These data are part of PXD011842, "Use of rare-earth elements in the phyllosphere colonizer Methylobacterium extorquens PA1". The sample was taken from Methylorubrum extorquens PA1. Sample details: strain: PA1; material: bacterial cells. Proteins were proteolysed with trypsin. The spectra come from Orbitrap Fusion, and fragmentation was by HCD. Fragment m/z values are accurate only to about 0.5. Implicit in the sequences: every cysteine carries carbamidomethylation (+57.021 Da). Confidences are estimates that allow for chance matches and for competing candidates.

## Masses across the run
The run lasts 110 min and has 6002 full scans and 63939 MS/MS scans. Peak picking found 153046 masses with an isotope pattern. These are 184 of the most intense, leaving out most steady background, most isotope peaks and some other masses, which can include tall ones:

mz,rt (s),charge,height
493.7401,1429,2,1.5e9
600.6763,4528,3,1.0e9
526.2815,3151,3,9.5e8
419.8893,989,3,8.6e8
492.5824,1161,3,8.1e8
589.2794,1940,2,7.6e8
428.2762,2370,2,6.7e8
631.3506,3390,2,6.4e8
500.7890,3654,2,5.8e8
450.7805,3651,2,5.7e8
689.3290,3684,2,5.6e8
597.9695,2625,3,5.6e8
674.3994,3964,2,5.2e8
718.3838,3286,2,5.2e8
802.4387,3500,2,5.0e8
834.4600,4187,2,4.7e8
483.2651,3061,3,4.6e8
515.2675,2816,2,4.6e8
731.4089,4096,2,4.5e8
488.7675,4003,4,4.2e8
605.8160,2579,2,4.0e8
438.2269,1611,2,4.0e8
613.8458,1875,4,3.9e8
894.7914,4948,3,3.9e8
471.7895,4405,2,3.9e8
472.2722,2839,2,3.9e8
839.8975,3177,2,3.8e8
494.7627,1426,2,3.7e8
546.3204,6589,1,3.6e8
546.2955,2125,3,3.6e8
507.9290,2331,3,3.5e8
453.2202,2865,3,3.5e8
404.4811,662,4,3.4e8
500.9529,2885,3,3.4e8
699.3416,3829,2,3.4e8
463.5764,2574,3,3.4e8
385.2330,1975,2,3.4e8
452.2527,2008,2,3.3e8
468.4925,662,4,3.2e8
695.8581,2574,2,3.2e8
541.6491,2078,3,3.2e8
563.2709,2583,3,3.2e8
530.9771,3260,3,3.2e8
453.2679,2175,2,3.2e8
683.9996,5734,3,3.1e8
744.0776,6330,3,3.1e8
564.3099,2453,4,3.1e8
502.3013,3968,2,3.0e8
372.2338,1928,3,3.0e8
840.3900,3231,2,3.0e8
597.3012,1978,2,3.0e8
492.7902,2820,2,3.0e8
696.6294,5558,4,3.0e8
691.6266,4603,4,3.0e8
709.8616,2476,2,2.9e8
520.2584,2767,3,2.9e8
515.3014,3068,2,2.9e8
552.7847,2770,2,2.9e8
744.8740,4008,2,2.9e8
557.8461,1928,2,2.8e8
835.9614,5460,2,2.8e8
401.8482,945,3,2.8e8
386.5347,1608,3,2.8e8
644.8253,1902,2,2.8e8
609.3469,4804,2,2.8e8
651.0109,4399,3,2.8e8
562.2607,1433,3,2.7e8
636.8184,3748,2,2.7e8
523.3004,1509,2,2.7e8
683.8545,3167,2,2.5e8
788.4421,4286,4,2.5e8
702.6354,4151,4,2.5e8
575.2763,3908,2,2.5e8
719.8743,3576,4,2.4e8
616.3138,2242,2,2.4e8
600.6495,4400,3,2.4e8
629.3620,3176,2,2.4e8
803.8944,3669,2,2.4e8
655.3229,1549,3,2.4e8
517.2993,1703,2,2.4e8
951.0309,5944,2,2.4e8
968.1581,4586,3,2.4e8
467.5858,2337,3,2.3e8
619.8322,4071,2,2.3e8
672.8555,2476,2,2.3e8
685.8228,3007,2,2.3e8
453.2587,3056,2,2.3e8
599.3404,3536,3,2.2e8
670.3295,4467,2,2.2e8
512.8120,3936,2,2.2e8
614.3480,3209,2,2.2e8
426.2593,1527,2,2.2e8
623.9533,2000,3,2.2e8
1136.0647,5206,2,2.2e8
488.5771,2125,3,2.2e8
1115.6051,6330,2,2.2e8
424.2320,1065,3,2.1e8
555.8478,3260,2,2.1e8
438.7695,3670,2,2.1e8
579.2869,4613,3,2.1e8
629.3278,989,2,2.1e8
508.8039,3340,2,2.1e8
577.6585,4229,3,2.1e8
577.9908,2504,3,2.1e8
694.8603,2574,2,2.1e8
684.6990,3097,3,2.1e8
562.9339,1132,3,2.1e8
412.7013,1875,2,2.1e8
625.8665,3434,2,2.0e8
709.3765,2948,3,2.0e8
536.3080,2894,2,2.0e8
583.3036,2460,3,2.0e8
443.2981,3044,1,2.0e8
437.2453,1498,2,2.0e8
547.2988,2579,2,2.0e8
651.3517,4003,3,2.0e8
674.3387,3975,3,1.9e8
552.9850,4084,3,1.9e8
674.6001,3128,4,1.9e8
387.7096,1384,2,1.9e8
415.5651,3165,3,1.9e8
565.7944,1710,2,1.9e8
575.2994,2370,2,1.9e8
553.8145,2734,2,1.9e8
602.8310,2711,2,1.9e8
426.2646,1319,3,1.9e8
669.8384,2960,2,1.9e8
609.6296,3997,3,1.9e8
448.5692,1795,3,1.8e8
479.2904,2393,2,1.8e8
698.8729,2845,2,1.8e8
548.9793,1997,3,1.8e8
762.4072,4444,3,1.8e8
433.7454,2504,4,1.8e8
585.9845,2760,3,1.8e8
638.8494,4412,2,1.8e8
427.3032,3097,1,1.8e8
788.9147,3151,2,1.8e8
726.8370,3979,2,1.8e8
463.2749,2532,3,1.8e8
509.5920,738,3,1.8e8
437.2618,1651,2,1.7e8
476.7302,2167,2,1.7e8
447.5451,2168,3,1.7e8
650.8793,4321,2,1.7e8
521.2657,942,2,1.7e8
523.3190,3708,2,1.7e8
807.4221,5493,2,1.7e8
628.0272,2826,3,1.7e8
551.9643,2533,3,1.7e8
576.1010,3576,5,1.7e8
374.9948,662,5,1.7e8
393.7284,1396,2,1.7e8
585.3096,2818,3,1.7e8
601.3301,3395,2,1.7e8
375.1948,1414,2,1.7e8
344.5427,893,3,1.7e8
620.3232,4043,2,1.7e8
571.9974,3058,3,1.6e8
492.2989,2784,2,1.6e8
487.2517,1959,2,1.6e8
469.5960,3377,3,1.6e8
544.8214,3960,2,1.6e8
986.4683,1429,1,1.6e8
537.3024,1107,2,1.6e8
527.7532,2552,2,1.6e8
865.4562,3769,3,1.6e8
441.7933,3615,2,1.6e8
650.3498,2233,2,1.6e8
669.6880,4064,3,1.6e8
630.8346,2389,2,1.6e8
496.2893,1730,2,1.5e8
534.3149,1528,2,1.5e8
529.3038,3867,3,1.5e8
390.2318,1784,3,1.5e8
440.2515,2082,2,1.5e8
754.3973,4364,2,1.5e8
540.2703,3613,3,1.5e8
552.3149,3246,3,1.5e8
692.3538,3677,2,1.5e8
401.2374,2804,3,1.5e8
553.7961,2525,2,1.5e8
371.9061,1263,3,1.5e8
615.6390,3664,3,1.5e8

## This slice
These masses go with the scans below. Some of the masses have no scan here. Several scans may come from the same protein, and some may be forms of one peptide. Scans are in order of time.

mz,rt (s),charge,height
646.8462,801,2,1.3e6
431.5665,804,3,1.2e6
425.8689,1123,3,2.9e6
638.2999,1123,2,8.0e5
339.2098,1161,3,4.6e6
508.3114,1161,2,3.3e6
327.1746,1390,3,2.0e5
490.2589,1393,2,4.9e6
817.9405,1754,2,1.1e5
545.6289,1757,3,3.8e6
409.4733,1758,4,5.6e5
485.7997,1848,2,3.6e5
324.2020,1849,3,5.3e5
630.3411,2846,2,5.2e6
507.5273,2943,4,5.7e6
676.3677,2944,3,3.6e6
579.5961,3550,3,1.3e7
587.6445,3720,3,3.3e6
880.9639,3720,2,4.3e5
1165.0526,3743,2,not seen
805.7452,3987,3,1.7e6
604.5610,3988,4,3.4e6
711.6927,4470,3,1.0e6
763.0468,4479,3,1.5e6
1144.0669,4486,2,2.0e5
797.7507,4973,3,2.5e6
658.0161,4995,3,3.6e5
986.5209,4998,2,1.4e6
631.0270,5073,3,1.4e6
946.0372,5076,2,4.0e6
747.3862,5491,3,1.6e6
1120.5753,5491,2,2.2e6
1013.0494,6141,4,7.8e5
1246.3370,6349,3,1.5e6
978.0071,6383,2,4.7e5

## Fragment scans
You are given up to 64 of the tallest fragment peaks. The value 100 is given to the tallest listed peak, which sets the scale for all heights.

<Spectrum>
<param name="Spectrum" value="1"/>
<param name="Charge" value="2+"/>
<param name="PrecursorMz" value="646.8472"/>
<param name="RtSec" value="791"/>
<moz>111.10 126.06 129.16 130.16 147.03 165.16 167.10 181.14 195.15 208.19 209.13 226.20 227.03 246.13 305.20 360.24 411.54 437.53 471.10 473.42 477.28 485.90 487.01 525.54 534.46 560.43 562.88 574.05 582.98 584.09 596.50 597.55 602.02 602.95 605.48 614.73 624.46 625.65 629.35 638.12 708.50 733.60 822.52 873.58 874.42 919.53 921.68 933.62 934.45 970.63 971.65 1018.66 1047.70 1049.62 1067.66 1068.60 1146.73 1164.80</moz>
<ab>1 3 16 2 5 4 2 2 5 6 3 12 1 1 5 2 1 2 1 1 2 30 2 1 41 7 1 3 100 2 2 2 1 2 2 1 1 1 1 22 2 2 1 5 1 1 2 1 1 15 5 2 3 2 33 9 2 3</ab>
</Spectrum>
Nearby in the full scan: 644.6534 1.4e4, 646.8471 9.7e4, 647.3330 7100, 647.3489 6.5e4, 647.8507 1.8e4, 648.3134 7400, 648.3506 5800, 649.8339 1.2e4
What each peak is:
- y3+, 360.24
- y5+, 560.43
- y8+, 873.58
- y8++, 437.53
- y9+, 970.63
- y9++, 485.90
- y10+, 1067.66
- y10++, 534.46
- y11+, 1164.80
- y11++, 582.98
- b2+, 226.20
- b7+, 733.60
- b9+, 933.62
- b10+, 1047.70
- y1-H2O+, 129.16
- b2-H2O+, 208.19
- b3-H2O+, 305.20
- parent-H2O++, 638.12
- y8+ 13C, 874.42
- y9+ 13C, 971.65
- y10+ 13C, 1068.60
Interpretation: KPPPPTDAENVK
How sure: confident
Protein: Hopanoid biosynthesis-associated RND transporter HpnN (BK022_15480, A0A1S1P2Q0, Methylorubrum extorquens)

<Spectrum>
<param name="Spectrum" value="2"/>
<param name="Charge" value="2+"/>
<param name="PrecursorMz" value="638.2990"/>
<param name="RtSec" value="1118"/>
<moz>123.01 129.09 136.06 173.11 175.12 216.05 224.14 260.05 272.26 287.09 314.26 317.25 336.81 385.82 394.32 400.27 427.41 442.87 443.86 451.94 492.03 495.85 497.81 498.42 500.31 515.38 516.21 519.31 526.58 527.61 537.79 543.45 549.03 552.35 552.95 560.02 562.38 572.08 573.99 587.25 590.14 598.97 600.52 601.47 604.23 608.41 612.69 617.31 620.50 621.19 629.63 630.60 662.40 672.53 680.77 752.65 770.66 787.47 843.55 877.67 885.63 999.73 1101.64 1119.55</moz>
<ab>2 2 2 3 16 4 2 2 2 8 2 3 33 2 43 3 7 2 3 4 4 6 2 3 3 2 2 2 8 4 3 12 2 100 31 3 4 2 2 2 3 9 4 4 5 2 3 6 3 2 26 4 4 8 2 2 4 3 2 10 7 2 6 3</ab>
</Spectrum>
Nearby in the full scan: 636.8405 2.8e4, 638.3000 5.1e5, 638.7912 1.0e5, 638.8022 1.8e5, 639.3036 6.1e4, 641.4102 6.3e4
What each peak is:
- y1+, 175.12
- y4+, 543.45
- y5+, 672.53
- y5++, 336.81
- y6+, 787.47
- y6++, 394.32
- y7++, 451.94
- y9++, 552.35
- b2+, 173.11
- b3+, 260.05
- b6+, 604.23
- b10+, 1101.64
- y2-NH3+, 314.26
- y3-NH3+, 427.41
- y4-NH3+, 526.58
- b6-NH3+, 587.25
- parent-H2O++, 629.63
- y4-NH3+ 13C, 527.61
Interpretation: GDSNDDEVLRR
How sure: confident
Protein: Hopanoid biosynthesis-associated RND transporter HpnN (BK022_15480, A0A1S1P2Q0, Methylorubrum extorquens)

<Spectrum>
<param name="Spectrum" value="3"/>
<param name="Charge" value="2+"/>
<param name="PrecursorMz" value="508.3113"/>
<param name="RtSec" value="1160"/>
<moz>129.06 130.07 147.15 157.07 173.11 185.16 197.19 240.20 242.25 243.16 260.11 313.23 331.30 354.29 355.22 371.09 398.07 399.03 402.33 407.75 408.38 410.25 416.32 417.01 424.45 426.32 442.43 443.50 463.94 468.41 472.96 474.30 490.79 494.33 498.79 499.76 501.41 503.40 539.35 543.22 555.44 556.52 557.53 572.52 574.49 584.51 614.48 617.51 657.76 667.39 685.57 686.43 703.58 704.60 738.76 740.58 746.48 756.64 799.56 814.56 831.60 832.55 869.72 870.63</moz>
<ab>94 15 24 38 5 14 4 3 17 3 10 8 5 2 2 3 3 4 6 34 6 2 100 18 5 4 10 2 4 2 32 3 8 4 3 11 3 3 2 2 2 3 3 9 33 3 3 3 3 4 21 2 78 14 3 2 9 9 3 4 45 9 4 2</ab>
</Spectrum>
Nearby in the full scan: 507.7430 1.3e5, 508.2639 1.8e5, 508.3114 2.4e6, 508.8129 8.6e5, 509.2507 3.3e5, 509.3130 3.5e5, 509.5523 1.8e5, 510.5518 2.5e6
What each peak is:
- y1+, 147.15
- y2+, 260.11
- y3+, 331.30
- y4+, 402.33
- y6+, 574.49
- y7+, 703.58
- y8+, 831.60
- y8++, 416.32
- y9++, 472.96
- b2+, 185.16
- b4+, 442.43
- b6+, 614.48
- b7+, 685.57
- b8+, 756.64
- b9+, 869.72
- y1-H2O+, 129.06
- y2-H2O+, 242.25
- y6-H2O+, 556.52
- y8-NH3+, 814.56
- b4-H2O+, 424.45
- b7-H2O+, 667.39
- a2+, 157.07
- b4+ 13C, 443.50
- y7+ 13C, 704.60
- y8+ 13C, 832.55
- b9+ 13C, 870.63
Interpretation: ALKETAAALK
How sure: confident
Protein: Hopanoid biosynthesis-associated RND transporter HpnN (BK022_15480, A0A1S1P2Q0, Methylorubrum extorquens)

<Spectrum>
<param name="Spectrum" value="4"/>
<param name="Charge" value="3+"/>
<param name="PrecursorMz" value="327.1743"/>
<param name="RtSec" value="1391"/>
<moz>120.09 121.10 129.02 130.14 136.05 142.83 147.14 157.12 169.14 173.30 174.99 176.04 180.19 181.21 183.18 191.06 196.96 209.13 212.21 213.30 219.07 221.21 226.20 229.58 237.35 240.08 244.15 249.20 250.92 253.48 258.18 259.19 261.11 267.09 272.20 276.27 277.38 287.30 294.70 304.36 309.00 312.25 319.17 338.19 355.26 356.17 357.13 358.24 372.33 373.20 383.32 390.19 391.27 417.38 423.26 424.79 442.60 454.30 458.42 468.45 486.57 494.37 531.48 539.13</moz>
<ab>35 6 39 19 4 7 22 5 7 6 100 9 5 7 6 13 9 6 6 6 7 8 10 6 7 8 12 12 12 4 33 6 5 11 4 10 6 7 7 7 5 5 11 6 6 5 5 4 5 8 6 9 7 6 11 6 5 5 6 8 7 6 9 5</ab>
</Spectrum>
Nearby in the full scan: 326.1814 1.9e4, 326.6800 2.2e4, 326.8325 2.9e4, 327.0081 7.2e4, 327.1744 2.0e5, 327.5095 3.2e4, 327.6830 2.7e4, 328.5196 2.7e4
What each peak is:
- y1+, 147.14
- y2+, 276.27
- y3+, 423.26
- y4+, 494.37
- b2+, 244.15
- b3+, 373.20
- y2-H2O+, 258.18
- b2-H2O+, 226.20
- immonium F, 120.09
Interpretation: KDEIAFEK
How sure: probable
Protein: Hopanoid biosynthesis-associated RND transporter HpnN (BK022_15480, A0A1S1P2Q0, Methylorubrum extorquens)

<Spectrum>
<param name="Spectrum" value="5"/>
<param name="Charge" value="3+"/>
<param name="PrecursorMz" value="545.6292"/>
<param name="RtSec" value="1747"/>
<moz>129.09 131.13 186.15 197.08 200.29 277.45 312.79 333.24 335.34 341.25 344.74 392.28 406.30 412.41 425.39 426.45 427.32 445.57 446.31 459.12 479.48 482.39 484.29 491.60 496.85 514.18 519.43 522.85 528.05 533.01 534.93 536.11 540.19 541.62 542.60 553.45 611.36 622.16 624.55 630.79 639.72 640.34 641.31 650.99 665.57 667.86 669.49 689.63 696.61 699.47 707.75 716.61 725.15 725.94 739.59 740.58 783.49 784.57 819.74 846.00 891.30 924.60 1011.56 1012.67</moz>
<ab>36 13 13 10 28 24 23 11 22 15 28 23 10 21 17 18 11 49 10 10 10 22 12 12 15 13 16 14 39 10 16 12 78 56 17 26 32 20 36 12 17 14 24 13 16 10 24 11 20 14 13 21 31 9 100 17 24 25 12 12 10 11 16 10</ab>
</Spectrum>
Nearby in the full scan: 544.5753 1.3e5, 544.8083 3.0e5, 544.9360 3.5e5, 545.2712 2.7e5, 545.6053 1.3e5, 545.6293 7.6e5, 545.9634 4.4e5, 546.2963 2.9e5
What each peak is:
- y4+, 482.39
- y5+, 553.45
- y5++, 277.45
- y6+, 624.55
- y6++, 312.79
- y7+, 739.59
- b3+, 341.25
- b4+, 412.41
- b6+, 669.49
- b6++, 335.34
- b7+, 783.49
- b7++, 392.28
- b9+, 1011.56
- b10-H2O++, 533.01
- b13-H2O++, 665.57
- a1+, 129.09
- b10++ or b5+, 541.62
- y7+ 13C, 740.58
- b9+ 13C, 1012.67
Interpretation: RLAAEQNIDAAHGLR
How sure: confident
Protein: Hopanoid biosynthesis-associated RND transporter HpnN (BK022_15480, A0A1S1P2Q0, Methylorubrum extorquens)

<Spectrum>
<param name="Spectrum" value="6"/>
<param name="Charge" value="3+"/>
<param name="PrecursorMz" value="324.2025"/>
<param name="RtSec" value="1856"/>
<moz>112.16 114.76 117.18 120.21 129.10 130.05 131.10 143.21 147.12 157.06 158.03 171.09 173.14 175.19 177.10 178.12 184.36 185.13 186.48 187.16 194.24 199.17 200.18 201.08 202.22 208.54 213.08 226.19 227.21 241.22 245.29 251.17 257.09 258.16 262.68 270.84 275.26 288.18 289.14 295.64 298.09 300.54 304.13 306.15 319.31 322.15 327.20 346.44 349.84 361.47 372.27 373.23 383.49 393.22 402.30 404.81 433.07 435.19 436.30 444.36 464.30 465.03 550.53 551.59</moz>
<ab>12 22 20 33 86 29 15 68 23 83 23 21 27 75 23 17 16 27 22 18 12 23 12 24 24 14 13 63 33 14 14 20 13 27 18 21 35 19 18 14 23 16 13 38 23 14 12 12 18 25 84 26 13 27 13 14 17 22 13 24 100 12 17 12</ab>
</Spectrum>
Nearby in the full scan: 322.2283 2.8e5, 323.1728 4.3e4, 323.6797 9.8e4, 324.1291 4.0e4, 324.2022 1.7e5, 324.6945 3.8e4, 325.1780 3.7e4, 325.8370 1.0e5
What each peak is:
- y1+, 147.12
- y2+, 275.26
- y3+, 372.27
- b3+, 258.16
- y1-H2O+, 129.10
- a2+, 173.14
- b2+ or y5+++, 201.08
- y3+ 13C, 373.23
Interpretation: LSGLLDPKK
How sure: probable
Protein: Hopanoid biosynthesis-associated RND transporter HpnN (BK022_15480, A0A1S1P2Q0, Methylorubrum extorquens)

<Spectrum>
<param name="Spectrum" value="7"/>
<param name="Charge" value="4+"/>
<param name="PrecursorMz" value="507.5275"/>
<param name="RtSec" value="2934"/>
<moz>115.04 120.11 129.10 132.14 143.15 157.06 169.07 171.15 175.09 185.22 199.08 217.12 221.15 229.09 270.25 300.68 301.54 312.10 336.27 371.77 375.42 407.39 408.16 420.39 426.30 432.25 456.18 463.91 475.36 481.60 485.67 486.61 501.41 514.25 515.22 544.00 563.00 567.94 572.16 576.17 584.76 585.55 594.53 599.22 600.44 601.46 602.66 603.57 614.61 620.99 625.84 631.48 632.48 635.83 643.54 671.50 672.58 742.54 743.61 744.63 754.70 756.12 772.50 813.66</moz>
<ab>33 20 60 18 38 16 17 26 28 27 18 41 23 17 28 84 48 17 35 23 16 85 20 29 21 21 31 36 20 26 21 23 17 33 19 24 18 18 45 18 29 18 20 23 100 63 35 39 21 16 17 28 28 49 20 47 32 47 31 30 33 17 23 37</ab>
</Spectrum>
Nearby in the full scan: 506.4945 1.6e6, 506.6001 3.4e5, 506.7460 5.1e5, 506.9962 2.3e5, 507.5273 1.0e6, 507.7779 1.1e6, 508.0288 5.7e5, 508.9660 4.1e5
What each peak is:
- y1+, 175.09
- y3+, 432.25
- y5+, 600.44
- y7+, 742.54
- y7++, 371.77
- y8+, 813.66
- y8++, 407.39
- y9++, 463.91
- y10++, 514.25
- y11++, 572.16
- b2+, 143.15
- b8+, 772.50
- b13++, 643.54
- b7++ or y6++, 336.27
- y6+ or b7+, 671.50
Interpretation: AADRLSGTLDTLAAAPAEKR
How sure: confident
Protein: Hopanoid biosynthesis-associated RND transporter HpnN (BK022_15480, A0A1S1P2Q0, Methylorubrum extorquens)

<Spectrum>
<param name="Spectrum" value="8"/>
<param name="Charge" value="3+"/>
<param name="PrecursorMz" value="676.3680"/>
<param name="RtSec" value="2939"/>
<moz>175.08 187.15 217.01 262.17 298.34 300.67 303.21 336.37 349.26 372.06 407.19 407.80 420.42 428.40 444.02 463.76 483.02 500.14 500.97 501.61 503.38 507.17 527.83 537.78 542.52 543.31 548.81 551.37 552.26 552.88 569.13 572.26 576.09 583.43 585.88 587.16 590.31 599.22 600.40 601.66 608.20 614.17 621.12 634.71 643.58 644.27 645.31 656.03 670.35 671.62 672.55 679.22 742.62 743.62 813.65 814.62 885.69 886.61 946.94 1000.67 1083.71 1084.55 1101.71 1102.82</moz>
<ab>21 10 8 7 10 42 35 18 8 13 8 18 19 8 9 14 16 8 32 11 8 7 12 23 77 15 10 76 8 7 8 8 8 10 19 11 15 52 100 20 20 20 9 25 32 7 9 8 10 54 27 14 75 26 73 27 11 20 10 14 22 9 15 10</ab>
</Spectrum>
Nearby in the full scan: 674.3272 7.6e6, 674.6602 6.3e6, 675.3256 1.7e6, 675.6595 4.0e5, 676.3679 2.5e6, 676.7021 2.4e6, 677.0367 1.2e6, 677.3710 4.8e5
Same neutral mass as scan 7, at another charge and at about the same time. Shared peaks include scan 7's b13++, y1+, y5+, y7+, y7++, y8+, y8++ and y11++.
What each peak is:
- y1+, 175.08
- y2+, 303.21
- y3++, 217.01
- y4+, 503.38
- y5+, 600.40
- y5++, 300.67
- y6+, 671.62
- y7+, 742.62
- y7++, 372.06
- y8+, 813.65
- y8++, 407.19
- y11++, 572.26
- b10+, 1000.67
- b10++, 500.97
- b11+, 1101.71
- b11++, 551.37
- b12++, 608.20
- b13++, 643.58
- y5-NH3+, 583.43
- b11-H2O++, 542.52
- b12-H2O++, 599.22
- b7++ or y6++, 336.37
- y13++ or b14++, 679.22
- b9+ or y17++, 885.69
- y6+ 13C, 672.55
- y7+ 13C, 743.62
- y8+ 13C, 814.62
- b11+ 13C, 1102.82
Interpretation: AADRLSGTLDTLAAAPAEKR
How sure: confident
Protein: Hopanoid biosynthesis-associated RND transporter HpnN (BK022_15480, A0A1S1P2Q0, Methylorubrum extorquens)

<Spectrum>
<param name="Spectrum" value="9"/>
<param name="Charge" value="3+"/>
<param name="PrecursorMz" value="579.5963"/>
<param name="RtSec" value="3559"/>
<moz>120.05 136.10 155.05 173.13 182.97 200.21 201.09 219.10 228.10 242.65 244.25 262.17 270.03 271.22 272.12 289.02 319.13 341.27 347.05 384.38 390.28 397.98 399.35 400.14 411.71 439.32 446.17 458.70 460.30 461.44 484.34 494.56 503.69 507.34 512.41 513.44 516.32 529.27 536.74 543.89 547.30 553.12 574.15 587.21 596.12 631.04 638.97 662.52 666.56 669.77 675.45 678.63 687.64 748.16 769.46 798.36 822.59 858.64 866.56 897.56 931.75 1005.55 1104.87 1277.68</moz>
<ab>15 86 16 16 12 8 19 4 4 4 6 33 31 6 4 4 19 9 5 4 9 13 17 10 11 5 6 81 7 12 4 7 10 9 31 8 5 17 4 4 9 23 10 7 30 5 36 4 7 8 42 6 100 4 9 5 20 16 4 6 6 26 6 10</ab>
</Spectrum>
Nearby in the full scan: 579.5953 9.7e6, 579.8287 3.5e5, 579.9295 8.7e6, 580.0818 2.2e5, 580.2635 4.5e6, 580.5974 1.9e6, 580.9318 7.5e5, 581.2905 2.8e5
What each peak is: none
Interpretation: unassigned

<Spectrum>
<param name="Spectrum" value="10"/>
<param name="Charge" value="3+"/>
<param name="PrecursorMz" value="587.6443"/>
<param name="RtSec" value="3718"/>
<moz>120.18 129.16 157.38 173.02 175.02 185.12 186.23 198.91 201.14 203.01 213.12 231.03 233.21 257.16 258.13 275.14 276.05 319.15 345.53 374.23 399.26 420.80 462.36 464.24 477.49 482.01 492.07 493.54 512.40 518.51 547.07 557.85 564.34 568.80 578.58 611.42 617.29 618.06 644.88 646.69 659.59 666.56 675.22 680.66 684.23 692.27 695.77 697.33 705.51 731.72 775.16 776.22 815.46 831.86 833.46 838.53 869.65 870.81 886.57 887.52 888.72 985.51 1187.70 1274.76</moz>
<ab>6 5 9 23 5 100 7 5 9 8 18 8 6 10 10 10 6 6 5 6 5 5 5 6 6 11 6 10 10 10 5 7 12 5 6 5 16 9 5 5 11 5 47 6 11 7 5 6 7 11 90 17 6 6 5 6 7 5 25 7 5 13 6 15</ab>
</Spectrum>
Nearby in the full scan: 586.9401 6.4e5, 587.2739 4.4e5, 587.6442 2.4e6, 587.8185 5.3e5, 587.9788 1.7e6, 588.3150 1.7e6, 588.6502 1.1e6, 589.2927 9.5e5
What each peak is:
- y2+, 275.14
- y4+, 518.51
- y7+, 886.57
- y8+, 985.51
- y8++, 493.54
- y10++, 617.29
- y11++, 675.22
- y12++, 731.72
- y13++, 775.16
- b2+, 213.12
- y2-H2O+, 257.16
- y12-H2O+++, 482.01
- b6-H2O+, 611.42
- a2+, 185.12
- immonium F, 120.18
- y7+ 13C, 887.52
Interpretation: VISIDTFVPRDQDQK
How sure: confident
Protein: Hopanoid biosynthesis-associated RND transporter HpnN (BK022_15480, A0A1S1P2Q0, Methylorubrum extorquens)

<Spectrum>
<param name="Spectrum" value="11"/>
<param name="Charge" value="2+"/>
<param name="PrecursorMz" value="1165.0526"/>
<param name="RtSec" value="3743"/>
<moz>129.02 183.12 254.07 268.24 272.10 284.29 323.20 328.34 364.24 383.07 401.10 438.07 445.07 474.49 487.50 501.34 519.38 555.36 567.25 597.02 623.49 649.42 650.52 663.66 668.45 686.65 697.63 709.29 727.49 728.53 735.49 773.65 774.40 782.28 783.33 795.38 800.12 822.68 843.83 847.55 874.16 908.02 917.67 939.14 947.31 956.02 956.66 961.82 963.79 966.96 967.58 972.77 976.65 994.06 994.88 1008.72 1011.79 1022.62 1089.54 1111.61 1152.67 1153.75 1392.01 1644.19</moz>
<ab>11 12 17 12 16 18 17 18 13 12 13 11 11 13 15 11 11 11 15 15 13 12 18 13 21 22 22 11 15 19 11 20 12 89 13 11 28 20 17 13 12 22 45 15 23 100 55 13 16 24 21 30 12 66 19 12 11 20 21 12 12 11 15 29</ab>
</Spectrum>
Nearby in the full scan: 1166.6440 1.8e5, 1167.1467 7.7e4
What each peak is:
- y5+, 474.49
- y10+, 917.67
- y12+, 1089.54
- y17+, 1644.19
- y17++, 822.68
- y20++, 956.02
- b7+, 686.65
- b11+, 1111.61
- b6-H2O+, 555.36
- b7-H2O+, 668.45
Interpretation: STTEPGLPAEQEGDPGAAFANAAK
How sure: probable
Protein: Oxidoreductase, molybdenum cofactor binding subunit (TK0001_0126, A0A2N9AH84, Methylorubrum extorquens)

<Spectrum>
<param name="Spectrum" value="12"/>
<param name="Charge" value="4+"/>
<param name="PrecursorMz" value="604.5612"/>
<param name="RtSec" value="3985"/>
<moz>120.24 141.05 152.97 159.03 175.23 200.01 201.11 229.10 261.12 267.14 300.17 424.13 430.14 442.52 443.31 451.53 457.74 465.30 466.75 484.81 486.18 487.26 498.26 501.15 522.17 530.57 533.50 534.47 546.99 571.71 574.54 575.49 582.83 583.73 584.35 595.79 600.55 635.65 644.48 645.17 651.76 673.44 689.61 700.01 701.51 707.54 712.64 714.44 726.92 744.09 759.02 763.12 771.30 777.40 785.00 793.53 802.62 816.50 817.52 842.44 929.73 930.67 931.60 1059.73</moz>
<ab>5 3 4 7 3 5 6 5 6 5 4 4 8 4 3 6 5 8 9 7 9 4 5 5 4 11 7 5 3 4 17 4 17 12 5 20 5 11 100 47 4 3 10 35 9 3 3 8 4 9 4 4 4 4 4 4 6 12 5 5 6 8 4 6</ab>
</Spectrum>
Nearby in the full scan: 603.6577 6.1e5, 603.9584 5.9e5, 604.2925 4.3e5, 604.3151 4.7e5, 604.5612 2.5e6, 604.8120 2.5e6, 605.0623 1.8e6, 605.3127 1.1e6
What each peak is:
- y5+, 574.54
- y6+, 689.61
- y7+, 802.62
- y8+, 930.67
- y9+, 1059.73
- y9++, 530.57
- y11++, 644.48
- b7+, 701.51
- b8+, 816.50
- b9+, 929.73
- b9++, 465.30
- y11-H2O++, 635.65
- y12-H2O+++, 466.75
- y5+ 13C, 575.49
- b8+ 13C, 817.52
- y8+ 13C, 931.60
Interpretation: SGDAKLEDLAQPMEQIDGTLRK
How sure: confident
Protein: Hopanoid biosynthesis-associated RND transporter HpnN (BK022_15480, A0A1S1P2Q0, Methylorubrum extorquens)

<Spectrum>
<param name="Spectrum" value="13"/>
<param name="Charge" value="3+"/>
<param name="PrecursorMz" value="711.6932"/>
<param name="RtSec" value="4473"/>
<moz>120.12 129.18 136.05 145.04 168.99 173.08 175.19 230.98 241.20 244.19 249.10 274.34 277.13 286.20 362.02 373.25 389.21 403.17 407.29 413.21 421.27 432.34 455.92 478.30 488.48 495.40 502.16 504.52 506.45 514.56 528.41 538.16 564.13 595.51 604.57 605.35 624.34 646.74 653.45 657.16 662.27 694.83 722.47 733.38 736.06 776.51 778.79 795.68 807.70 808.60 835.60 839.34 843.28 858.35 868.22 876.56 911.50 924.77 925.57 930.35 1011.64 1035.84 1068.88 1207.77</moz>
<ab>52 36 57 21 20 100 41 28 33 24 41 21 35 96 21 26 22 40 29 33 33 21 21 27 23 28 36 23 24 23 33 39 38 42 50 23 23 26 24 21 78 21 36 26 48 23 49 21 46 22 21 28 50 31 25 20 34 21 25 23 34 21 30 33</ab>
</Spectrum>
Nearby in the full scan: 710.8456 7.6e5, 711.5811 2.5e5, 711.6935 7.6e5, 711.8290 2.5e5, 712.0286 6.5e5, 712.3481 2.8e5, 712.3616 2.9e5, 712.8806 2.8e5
What each peak is:
- y1+, 175.19
- y2+, 274.34
- y3+, 373.25
- y4+, 488.48
- y7+, 795.68
- y8++, 455.92
- y9+, 1011.64
- y9++, 506.45
- y11+, 1207.77
- y11++, 604.57
- y12++, 662.27
- y14++, 778.79
- y15++, 807.70
- y16++, 843.28
- y17++, 924.77
- b2+, 173.08
- b3+, 286.20
- b18++, 930.35
- a2+, 145.04
- immonium F, 120.12
- immonium Y, 136.05
Interpretation: TALYAGSFDPVTN(deam)GHLDVVR
How sure: probable
Protein: Phosphopantetheine adenylyltransferase (coaD, B7KU03, Methylorubrum extorquens)

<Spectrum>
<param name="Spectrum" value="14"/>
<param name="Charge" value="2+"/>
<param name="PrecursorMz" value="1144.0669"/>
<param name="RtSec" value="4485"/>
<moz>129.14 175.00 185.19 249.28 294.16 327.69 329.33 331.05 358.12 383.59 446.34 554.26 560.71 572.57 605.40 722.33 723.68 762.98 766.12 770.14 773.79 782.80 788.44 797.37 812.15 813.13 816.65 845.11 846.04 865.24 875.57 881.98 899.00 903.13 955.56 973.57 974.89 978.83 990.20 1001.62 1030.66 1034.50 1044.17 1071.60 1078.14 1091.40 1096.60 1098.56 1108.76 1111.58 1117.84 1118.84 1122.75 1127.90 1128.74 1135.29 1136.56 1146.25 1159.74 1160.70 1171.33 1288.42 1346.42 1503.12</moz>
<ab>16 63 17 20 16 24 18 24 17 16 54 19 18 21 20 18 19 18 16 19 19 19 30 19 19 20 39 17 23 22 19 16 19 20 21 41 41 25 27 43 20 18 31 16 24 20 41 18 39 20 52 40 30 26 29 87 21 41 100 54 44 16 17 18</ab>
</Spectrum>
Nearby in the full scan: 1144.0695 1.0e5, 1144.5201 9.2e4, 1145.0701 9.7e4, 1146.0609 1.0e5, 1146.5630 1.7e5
What each peak is:
- y1+, 175.00
- y4+, 446.34
- y10+, 1159.74
- b4+, 331.05
- b6+, 572.57
- b8+, 816.65
- b11+, 1128.74
- b6-H2O+, 554.26
- b11-NH3+, 1111.58
- a8+, 788.44
- parent-H2O++, 1135.29
- y10+ 13C, 1160.70
Interpretation: SGDAKLEDLAQPMEQIDGTLR
How sure: probable
Protein: Hopanoid biosynthesis-associated RND transporter HpnN (BK022_15480, A0A1S1P2Q0, Methylorubrum extorquens)

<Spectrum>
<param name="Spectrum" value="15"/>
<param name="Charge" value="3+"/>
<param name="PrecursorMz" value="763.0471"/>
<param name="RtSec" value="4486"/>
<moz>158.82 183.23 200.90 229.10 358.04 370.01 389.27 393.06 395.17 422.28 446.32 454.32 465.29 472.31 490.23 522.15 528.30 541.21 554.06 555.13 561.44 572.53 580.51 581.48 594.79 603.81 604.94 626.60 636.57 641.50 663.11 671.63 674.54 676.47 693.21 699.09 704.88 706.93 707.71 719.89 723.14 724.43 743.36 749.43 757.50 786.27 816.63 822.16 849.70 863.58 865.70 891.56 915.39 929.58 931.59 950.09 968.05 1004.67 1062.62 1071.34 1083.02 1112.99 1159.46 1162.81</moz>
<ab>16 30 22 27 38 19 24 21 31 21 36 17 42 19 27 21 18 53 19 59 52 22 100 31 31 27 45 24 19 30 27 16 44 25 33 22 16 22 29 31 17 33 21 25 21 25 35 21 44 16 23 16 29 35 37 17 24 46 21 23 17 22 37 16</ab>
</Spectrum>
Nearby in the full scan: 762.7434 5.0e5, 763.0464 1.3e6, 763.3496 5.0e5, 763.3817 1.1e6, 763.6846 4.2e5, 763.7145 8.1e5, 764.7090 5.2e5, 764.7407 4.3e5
The same neutral mass as scan 14, at another charge and at about the same time. Shared peaks include that scan's b6+, b8+ and y4+.
What each peak is:
- y3+, 389.27
- y4+, 446.32
- y5+, 561.44
- y6+, 674.54
- y8+, 931.59
- y9+, 1062.62
- y10++, 580.51
- y16++, 915.39
- b6+, 572.53
- b8+, 816.63
- b9+, 929.58
- b9++, 465.29
- b14++, 743.36
- b18++, 950.09
- parent-H2O+++, 757.50
Interpretation: SGDAKLEDLAQPMEQIDGTLR
How sure: confident
Protein: Hopanoid biosynthesis-associated RND transporter HpnN (BK022_15480, A0A1S1P2Q0, Methylorubrum extorquens)

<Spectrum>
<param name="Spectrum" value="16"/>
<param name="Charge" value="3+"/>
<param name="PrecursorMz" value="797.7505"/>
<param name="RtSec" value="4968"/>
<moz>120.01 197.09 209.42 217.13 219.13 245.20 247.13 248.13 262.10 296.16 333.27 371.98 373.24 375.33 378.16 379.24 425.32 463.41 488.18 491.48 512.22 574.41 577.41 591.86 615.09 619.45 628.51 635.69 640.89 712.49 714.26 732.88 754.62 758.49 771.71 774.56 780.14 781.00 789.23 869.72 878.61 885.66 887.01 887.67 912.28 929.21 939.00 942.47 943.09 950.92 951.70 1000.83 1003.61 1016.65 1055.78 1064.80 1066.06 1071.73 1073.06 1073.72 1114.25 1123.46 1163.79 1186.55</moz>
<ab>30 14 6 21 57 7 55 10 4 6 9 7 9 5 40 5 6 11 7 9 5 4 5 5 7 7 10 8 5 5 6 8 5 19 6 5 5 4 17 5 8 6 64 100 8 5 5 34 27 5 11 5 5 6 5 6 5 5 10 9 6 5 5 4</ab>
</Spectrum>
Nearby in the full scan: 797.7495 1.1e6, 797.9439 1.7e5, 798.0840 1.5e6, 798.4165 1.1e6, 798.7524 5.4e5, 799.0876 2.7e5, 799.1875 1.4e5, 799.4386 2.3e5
What each peak is:
- y7+, 758.49
- y10+, 1071.73
- y14++, 789.23
- y16++, 887.01
- y17++, 950.92
- b2+, 247.13
- b3+, 378.16
- b4+, 491.48
- b5+, 619.45
- y17-H2O+++, 628.51
- a2+, 219.13
- y17-NH3++ or y17-H2O++, 942.47
- immonium F, 120.01
- b3+ 13C, 379.24
Interpretation: FVMIQPVLDYNALEPGREATK
How sure: confident
Protein: Hopanoid biosynthesis-associated RND transporter HpnN (BK022_15480, A0A1S1P2Q0, Methylorubrum extorquens)

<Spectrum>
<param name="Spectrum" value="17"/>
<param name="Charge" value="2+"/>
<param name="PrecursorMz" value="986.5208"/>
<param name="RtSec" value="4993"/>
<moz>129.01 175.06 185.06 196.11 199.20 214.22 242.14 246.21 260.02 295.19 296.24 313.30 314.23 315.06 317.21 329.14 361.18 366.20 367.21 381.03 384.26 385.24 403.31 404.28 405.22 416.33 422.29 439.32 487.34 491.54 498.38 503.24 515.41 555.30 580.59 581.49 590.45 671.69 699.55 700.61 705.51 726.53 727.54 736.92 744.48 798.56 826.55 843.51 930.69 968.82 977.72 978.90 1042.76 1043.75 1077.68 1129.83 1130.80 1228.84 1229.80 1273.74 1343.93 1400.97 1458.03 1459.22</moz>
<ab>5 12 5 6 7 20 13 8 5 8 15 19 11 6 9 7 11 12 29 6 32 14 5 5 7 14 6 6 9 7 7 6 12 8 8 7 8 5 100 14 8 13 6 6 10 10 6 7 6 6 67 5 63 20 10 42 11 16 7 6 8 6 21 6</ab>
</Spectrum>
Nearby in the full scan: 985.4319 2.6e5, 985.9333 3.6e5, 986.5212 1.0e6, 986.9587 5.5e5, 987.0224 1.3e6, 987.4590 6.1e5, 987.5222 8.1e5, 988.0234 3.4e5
What each peak is:
- y1+, 175.06
- y2+, 246.21
- y3+, 317.21
- y4+, 416.33
- y7+, 699.55
- y8+, 798.56
- y10+, 1042.76
- y11+, 1129.83
- y12+, 1228.84
- y13+, 1343.93
- y14+, 1400.97
- b2+, 242.14
- b3+, 313.30
- b4+, 384.26
- b8+, 744.48
- b9+, 843.51
- b10+, 930.69
- b13+, 1273.74
- b3-H2O+, 295.19
- b3-NH3+, 296.24
- b4-H2O+, 366.20
- b4-NH3+, 367.21
- b6-NH3+, 555.30
- b8-H2O+, 726.53
- b9-NH3+, 826.55
- a2+, 214.22
- a5+, 487.34
- b5+ or y5+, 515.41
- y15+ or b15+, 1458.03
- parent-H2O++, 977.72
- y7+ 13C, 700.61
- y10+ 13C, 1043.75
- y11+ 13C, 1130.80
- y12+ 13C, 1229.80
Interpretation: QIAAMGGDVSPFVPSVVAAR
How sure: confident
Protein: Phosphopantetheine adenylyltransferase (coaD, B7KU03, Methylorubrum extorquens)

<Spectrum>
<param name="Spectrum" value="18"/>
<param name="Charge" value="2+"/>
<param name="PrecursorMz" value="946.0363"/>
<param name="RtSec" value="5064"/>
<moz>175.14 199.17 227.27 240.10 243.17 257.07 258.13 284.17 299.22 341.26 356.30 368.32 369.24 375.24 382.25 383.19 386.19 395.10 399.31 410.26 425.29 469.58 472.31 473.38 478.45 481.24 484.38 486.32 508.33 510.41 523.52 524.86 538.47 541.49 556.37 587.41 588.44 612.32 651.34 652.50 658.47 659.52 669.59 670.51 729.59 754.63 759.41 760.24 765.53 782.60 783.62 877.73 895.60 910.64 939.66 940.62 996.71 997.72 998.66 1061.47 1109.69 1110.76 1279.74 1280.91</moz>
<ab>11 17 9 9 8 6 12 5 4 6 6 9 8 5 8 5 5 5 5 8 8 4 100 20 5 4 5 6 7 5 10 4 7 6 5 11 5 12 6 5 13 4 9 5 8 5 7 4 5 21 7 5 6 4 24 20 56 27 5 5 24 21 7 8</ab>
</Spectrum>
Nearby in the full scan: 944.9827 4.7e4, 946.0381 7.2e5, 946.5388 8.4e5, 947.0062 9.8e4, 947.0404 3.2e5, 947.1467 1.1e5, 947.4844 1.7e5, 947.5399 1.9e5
What each peak is:
- y1+, 175.14
- y3+, 375.24
- y4+, 472.31
- y5+, 587.41
- y6+, 658.47
- y7+, 729.59
- y9+, 939.66
- y10+, 996.71
- y11+, 1109.69
- y13+, 1279.74
- b2+, 227.27
- b3+, 356.30
- b4+, 484.38
- b5+, 612.32
- b6+, 669.59
- b7+, 782.60
- b8+, 895.60
- b6-H2O+, 651.34
- b7-NH3+, 765.53
- b8-H2O+, 877.73
- a2+, 199.17
- a7+, 754.63
- y4+ 13C, 473.38
- y5+ 13C, 588.44
- y6+ 13C, 659.52
- b6+ 13C, 670.51
- b7+ 13C, 783.62
- y10+ 13C, 997.72
Interpretation: LIEQQGLLGPLAADPSLR
How sure: confident
Protein: Hopanoid biosynthesis-associated RND transporter HpnN (BK022_15480, A0A1S1P2Q0, Methylorubrum extorquens)

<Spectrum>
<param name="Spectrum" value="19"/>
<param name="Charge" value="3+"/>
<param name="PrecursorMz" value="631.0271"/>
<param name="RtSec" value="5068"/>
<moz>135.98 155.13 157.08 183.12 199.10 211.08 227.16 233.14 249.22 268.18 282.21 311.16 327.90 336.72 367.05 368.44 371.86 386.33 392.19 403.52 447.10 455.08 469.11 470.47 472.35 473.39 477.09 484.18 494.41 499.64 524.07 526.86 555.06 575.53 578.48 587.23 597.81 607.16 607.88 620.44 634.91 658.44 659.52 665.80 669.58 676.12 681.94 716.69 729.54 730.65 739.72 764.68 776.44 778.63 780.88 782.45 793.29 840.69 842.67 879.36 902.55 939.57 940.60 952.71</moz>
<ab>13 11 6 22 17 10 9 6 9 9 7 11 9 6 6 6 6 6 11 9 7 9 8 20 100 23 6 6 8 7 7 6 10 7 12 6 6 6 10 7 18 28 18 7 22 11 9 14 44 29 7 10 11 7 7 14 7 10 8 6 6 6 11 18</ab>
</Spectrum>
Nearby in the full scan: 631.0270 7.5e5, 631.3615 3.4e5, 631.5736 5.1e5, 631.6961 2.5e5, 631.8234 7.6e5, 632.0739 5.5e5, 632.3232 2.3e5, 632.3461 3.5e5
The same neutral mass as scan 18, in a different charge state and at about the same time. Recurring here: scan 18's b4+, b6+, b7+, y4+, y5+, y6+, y7+ and y9+.
What each peak is:
- y4+, 472.35
- y5+, 587.23
- y6+, 658.44
- y7+, 729.54
- y8+, 842.67
- y9+, 939.57
- y9++, 470.47
- b2+, 227.16
- b4+, 484.18
- b6+, 669.58
- b7+, 782.45
- b9+, 952.71
- b9++, 477.09
- y4+ 13C, 473.39
Interpretation: LIEQQGLLGPLAADPSLR
How sure: confident
Protein: Hopanoid biosynthesis-associated RND transporter HpnN (BK022_15480, A0A1S1P2Q0, Methylorubrum extorquens)

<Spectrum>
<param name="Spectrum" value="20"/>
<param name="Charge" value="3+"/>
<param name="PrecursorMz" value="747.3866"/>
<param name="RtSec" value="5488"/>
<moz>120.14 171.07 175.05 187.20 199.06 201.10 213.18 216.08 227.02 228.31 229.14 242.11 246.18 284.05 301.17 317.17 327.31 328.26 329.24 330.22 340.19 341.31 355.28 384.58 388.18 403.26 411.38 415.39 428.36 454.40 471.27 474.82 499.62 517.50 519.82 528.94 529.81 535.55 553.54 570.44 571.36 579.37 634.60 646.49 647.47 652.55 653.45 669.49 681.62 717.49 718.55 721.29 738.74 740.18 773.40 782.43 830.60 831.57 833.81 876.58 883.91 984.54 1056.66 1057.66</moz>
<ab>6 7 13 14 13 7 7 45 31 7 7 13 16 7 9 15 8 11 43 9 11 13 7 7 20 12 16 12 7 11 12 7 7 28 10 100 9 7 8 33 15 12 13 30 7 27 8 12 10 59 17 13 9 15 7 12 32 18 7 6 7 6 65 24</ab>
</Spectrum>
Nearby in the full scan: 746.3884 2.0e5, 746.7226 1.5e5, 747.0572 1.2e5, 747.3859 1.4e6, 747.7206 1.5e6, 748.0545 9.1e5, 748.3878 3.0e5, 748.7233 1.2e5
What each peak is:
- y1+, 175.05
- y2+, 246.18
- y3+, 317.17
- y4+, 388.18
- y5+, 517.50
- y6+, 646.49
- y7+, 717.49
- y8+, 830.60
- y10+, 1056.66
- y10++, 528.94
- y11++, 579.37
- b2+, 216.08
- b3+, 329.24
- b4+, 428.36
- b6+, 570.44
- b7+, 669.49
- b8+, 782.43
- y2-H2O+, 228.31
- y2-NH3+, 229.14
- b2-NH3+, 199.06
- b4-NH3+, 411.38
- a3+, 301.17
- b6+ 13C, 571.36
- y6+ 13C, 647.47
- y7+ 13C, 718.55
- y8+ 13C, 831.57
- y10+ 13C, 1057.66
Interpretation: TNLVAAVIDGETPEIAEEAAAR
How sure: confident
Protein: Hopanoid biosynthesis-associated RND transporter HpnN (BK022_15480, A0A1S1P2Q0, Methylorubrum extorquens)

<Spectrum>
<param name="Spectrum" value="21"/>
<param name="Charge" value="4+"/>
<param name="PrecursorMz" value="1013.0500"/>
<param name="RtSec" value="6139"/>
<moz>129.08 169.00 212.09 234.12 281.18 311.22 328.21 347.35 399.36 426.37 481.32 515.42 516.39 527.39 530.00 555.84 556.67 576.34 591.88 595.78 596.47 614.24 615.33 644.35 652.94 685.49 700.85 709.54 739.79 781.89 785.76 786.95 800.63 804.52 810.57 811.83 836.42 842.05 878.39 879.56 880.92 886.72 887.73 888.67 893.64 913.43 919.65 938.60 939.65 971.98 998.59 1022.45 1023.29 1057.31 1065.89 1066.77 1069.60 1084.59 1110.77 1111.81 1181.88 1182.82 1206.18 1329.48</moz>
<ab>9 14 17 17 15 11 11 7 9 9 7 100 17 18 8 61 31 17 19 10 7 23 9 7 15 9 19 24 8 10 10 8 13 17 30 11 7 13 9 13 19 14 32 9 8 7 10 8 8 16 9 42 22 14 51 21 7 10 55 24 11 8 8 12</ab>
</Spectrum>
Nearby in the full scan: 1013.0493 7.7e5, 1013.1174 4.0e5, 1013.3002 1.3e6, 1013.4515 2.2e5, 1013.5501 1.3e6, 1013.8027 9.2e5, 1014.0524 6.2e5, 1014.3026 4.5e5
What each peak is:
- y2+, 234.12
- y3+, 347.35
- y5+, 515.42
- y6+, 614.24
- y7+, 685.49
- y8+, 800.63
- y11+, 1110.77
- y11++, 555.84
- y12+, 1181.88
- b9+, 913.43
- b12++, 652.94
- b13++, 709.54
- b16++, 887.73
- b19++, 1022.45
- b20++, 1065.89
- b23+++, 810.57
- y1-H2O+, 129.08
- y6-H2O+, 596.47
- y5+ 13C, 516.39
- y6+ 13C, 615.33
- y11+ 13C, 1111.81
- y12+ 13C, 1182.82
Interpretation: SPKVESIATYLDLIKDPATSPNSIDVLAPNVDAVPALSK
How sure: probable
Protein: Hopanoid biosynthesis-associated RND transporter HpnN (BK022_15480, A0A1S1P2Q0, Methylorubrum extorquens)

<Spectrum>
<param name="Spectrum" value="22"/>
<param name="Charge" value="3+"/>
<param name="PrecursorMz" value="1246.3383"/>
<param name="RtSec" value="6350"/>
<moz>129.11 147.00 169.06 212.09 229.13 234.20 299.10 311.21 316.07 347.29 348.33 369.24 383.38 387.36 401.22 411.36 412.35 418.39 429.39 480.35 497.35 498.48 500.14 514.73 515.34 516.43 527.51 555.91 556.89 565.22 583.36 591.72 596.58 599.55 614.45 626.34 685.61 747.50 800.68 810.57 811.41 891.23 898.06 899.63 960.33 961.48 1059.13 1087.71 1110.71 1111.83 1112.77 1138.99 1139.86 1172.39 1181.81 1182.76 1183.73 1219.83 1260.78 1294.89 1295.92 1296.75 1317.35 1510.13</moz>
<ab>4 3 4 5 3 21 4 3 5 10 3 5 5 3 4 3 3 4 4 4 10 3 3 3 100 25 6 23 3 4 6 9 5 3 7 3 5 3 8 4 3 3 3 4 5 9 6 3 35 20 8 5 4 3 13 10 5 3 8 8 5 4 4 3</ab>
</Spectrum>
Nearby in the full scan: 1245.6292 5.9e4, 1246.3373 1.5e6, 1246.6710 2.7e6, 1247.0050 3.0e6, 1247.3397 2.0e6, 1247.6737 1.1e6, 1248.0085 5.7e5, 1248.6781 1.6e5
Against scan 21, this peptide measures about 312.18 Da lighter. The peaks in common include scan 21's y2+, y3+, y5+, y6+, y7+, y11+, y11++ and y12+.
What each peak is:
- y2+, 234.20
- y3+, 347.29
- y4+, 418.39
- y5+, 515.34
- y6+, 614.45
- y7+, 685.61
- y9+, 899.63
- y11+, 1110.71
- y11++, 555.91
- y12+, 1181.81
- y12++, 591.72
- y13+, 1294.89
- b2+, 229.13
- b3+, 316.07
- b4+, 429.39
- y5-H2O+, 497.35
- b4-H2O+, 411.36
- b6-H2O+, 583.36
- b10-H2O+, 1087.71
- y5-H2O+ 13C, 498.48
- y5+ 13C, 516.43
- y11+ 13C, 1111.83
- y12+ 13C, 1182.76
- y13+ 13C, 1295.92
Interpretation: VESIATYLDLIKDPATSPNSIDVLAPNVDAVPALSK
How sure: confident
Protein: Hopanoid biosynthesis-associated RND transporter HpnN (BK022_15480, A0A1S1P2Q0, Methylorubrum extorquens)

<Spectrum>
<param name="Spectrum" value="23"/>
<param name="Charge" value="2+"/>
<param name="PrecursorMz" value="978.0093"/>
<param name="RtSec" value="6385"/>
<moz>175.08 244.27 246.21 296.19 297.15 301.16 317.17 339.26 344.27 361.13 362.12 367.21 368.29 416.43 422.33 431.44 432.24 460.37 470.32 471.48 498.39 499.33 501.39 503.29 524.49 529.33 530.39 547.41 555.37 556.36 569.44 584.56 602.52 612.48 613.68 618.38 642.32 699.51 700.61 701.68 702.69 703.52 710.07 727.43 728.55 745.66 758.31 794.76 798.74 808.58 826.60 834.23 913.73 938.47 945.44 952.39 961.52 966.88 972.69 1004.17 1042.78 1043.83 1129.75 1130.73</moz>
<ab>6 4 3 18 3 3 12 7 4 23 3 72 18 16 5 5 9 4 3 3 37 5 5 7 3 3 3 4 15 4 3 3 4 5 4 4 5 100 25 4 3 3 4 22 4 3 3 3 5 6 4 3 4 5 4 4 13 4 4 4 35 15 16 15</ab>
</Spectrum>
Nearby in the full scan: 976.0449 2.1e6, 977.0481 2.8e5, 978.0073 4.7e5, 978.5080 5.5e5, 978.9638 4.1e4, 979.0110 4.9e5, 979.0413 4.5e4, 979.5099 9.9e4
Compared with scan 17, the neutral mass is about 17.02 Da lighter. Shared peaks include that scan's y1+, y2+, y3+, y4+, y7+, y8+, y10+ and y11+. Shifted by that mass: scan 17's b3+ to 296.19, b4+ to 367.21, b8+ to 727.43, b9+ to 826.60.
What each peak is:
- y1+, 175.08
- y2+, 246.21
- y3+, 317.17
- y4+, 416.43
- y6+, 602.52
- y7+, 699.51
- y8+, 798.74
- y10+, 1042.78
- y11+, 1129.75
- b3+, 296.19
- b4+, 367.21
- b5+, 498.39
- b6+, 555.37
- b7+, 612.48
- b8+, 727.43
- b9+, 826.60
- b9-H2O+, 808.58
- a4+, 339.26
- a5+, 470.32
- b4+ 13C, 368.29
- b5+ 13C, 499.33
- b6+ 13C, 556.36
- y7+ 13C, 700.61
- b8+ 13C, 728.55
- y10+ 13C, 1043.83
Interpretation: (pyro)-QIAAMGGDVSPFVPSVVAAR
How sure: confident
Protein: Phosphopantetheine adenylyltransferase (coaD, B7KU03, Methylorubrum extorquens)

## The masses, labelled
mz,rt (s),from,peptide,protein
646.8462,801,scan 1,KPPPPTDAENVK,Hopanoid biosynthesis-associated RND transporter HpnN (A0A1S1P2Q0)
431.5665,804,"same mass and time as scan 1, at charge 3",KPPPPTDAENVK,Hopanoid biosynthesis-associated RND transporter HpnN (A0A1S1P2Q0)
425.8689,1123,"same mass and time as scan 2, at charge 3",GDSNDDEVLRR,Hopanoid biosynthesis-associated RND transporter HpnN (A0A1S1P2Q0)
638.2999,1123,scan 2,GDSNDDEVLRR,Hopanoid biosynthesis-associated RND transporter HpnN (A0A1S1P2Q0)
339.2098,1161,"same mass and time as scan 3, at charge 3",ALKETAAALK,Hopanoid biosynthesis-associated RND transporter HpnN (A0A1S1P2Q0)
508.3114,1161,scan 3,ALKETAAALK,Hopanoid biosynthesis-associated RND transporter HpnN (A0A1S1P2Q0)
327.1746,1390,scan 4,KDEIAFEK,Hopanoid biosynthesis-associated RND transporter HpnN (A0A1S1P2Q0)
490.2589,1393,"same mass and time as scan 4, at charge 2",KDEIAFEK,Hopanoid biosynthesis-associated RND transporter HpnN (A0A1S1P2Q0)
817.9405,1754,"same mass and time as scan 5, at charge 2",RLAAEQNIDAAHGLR,Hopanoid biosynthesis-associated RND transporter HpnN (A0A1S1P2Q0)
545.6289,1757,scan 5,RLAAEQNIDAAHGLR,Hopanoid biosynthesis-associated RND transporter HpnN (A0A1S1P2Q0)
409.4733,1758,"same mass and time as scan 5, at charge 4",RLAAEQNIDAAHGLR,Hopanoid biosynthesis-associated RND transporter HpnN (A0A1S1P2Q0)
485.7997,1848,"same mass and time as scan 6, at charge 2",LSGLLDPKK,Hopanoid biosynthesis-associated RND transporter HpnN (A0A1S1P2Q0)
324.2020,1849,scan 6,LSGLLDPKK,Hopanoid biosynthesis-associated RND transporter HpnN (A0A1S1P2Q0)
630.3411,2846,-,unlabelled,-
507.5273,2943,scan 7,AADRLSGTLDTLAAAPAEKR,Hopanoid biosynthesis-associated RND transporter HpnN (A0A1S1P2Q0)
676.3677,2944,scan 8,AADRLSGTLDTLAAAPAEKR,Hopanoid biosynthesis-associated RND transporter HpnN (A0A1S1P2Q0)
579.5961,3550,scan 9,unlabelled,-
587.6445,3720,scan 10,VISIDTFVPRDQDQK,Hopanoid biosynthesis-associated RND transporter HpnN (A0A1S1P2Q0)
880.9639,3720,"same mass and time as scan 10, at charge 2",VISIDTFVPRDQDQK,Hopanoid biosynthesis-associated RND transporter HpnN (A0A1S1P2Q0)
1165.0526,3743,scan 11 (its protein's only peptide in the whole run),STTEPGLPAEQEGDPGAAFANAAK,"Oxidoreductase, molybdenum cofactor binding subunit (A0A2N9AH84) (rests on one peptide)"
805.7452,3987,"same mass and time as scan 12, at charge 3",SGDAKLEDLAQPMEQIDGTLRK,Hopanoid biosynthesis-associated RND transporter HpnN (A0A1S1P2Q0)
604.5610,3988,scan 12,SGDAKLEDLAQPMEQIDGTLRK,Hopanoid biosynthesis-associated RND transporter HpnN (A0A1S1P2Q0)
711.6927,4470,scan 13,TALYAGSFDPVTN(deam)GHLDVVR,coaD
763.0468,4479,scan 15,SGDAKLEDLAQPMEQIDGTLR,Hopanoid biosynthesis-associated RND transporter HpnN (A0A1S1P2Q0)
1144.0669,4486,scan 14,SGDAKLEDLAQPMEQIDGTLR,Hopanoid biosynthesis-associated RND transporter HpnN (A0A1S1P2Q0)
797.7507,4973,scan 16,FVMIQPVLDYNALEPGREATK,Hopanoid biosynthesis-associated RND transporter HpnN (A0A1S1P2Q0)
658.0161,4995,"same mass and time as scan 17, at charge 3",QIAAMGGDVSPFVPSVVAAR,coaD
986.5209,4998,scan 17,QIAAMGGDVSPFVPSVVAAR,coaD
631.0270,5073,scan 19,LIEQQGLLGPLAADPSLR,Hopanoid biosynthesis-associated RND transporter HpnN (A0A1S1P2Q0)
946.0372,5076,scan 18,LIEQQGLLGPLAADPSLR,Hopanoid biosynthesis-associated RND transporter HpnN (A0A1S1P2Q0)
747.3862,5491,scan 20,TNLVAAVIDGETPEIAEEAAAR,Hopanoid biosynthesis-associated RND transporter HpnN (A0A1S1P2Q0)
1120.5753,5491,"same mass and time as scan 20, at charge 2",TNLVAAVIDGETPEIAEEAAAR,Hopanoid biosynthesis-associated RND transporter HpnN (A0A1S1P2Q0)
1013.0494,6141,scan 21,SPKVESIATYLDLIKDPATSPNSIDVLAPNVDAVPALSK,Hopanoid biosynthesis-associated RND transporter HpnN (A0A1S1P2Q0)
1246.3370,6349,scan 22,VESIATYLDLIKDPATSPNSIDVLAPNVDAVPALSK,Hopanoid biosynthesis-associated RND transporter HpnN (A0A1S1P2Q0)
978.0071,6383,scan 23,(pyro)-QIAAMGGDVSPFVPSVVAAR,coaD

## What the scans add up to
- Scans 1, 2, 3, 4, 5, 6, 7, 8, 10, 12, 14, 15, 16, 18, 19, 20, 21 and 22: 15 peptides of Hopanoid biosynthesis-associated RND transporter HpnN (BK022_15480, A0A1S1P2Q0, Methylorubrum extorquens). These scans cover residues 53-60, 66-87, 131-148, 163-184, 212-232, 236-250, 480-518, 529-543, 563-584, 596-615, 633-641 and 670-680 of its 882 residues.
- Scans 13, 17 and 23: 2 peptides of Phosphopantetheine adenylyltransferase (coaD, B7KU03, Methylorubrum extorquens). These scans cover residues 5-24 and 140-159 of its 167 residues.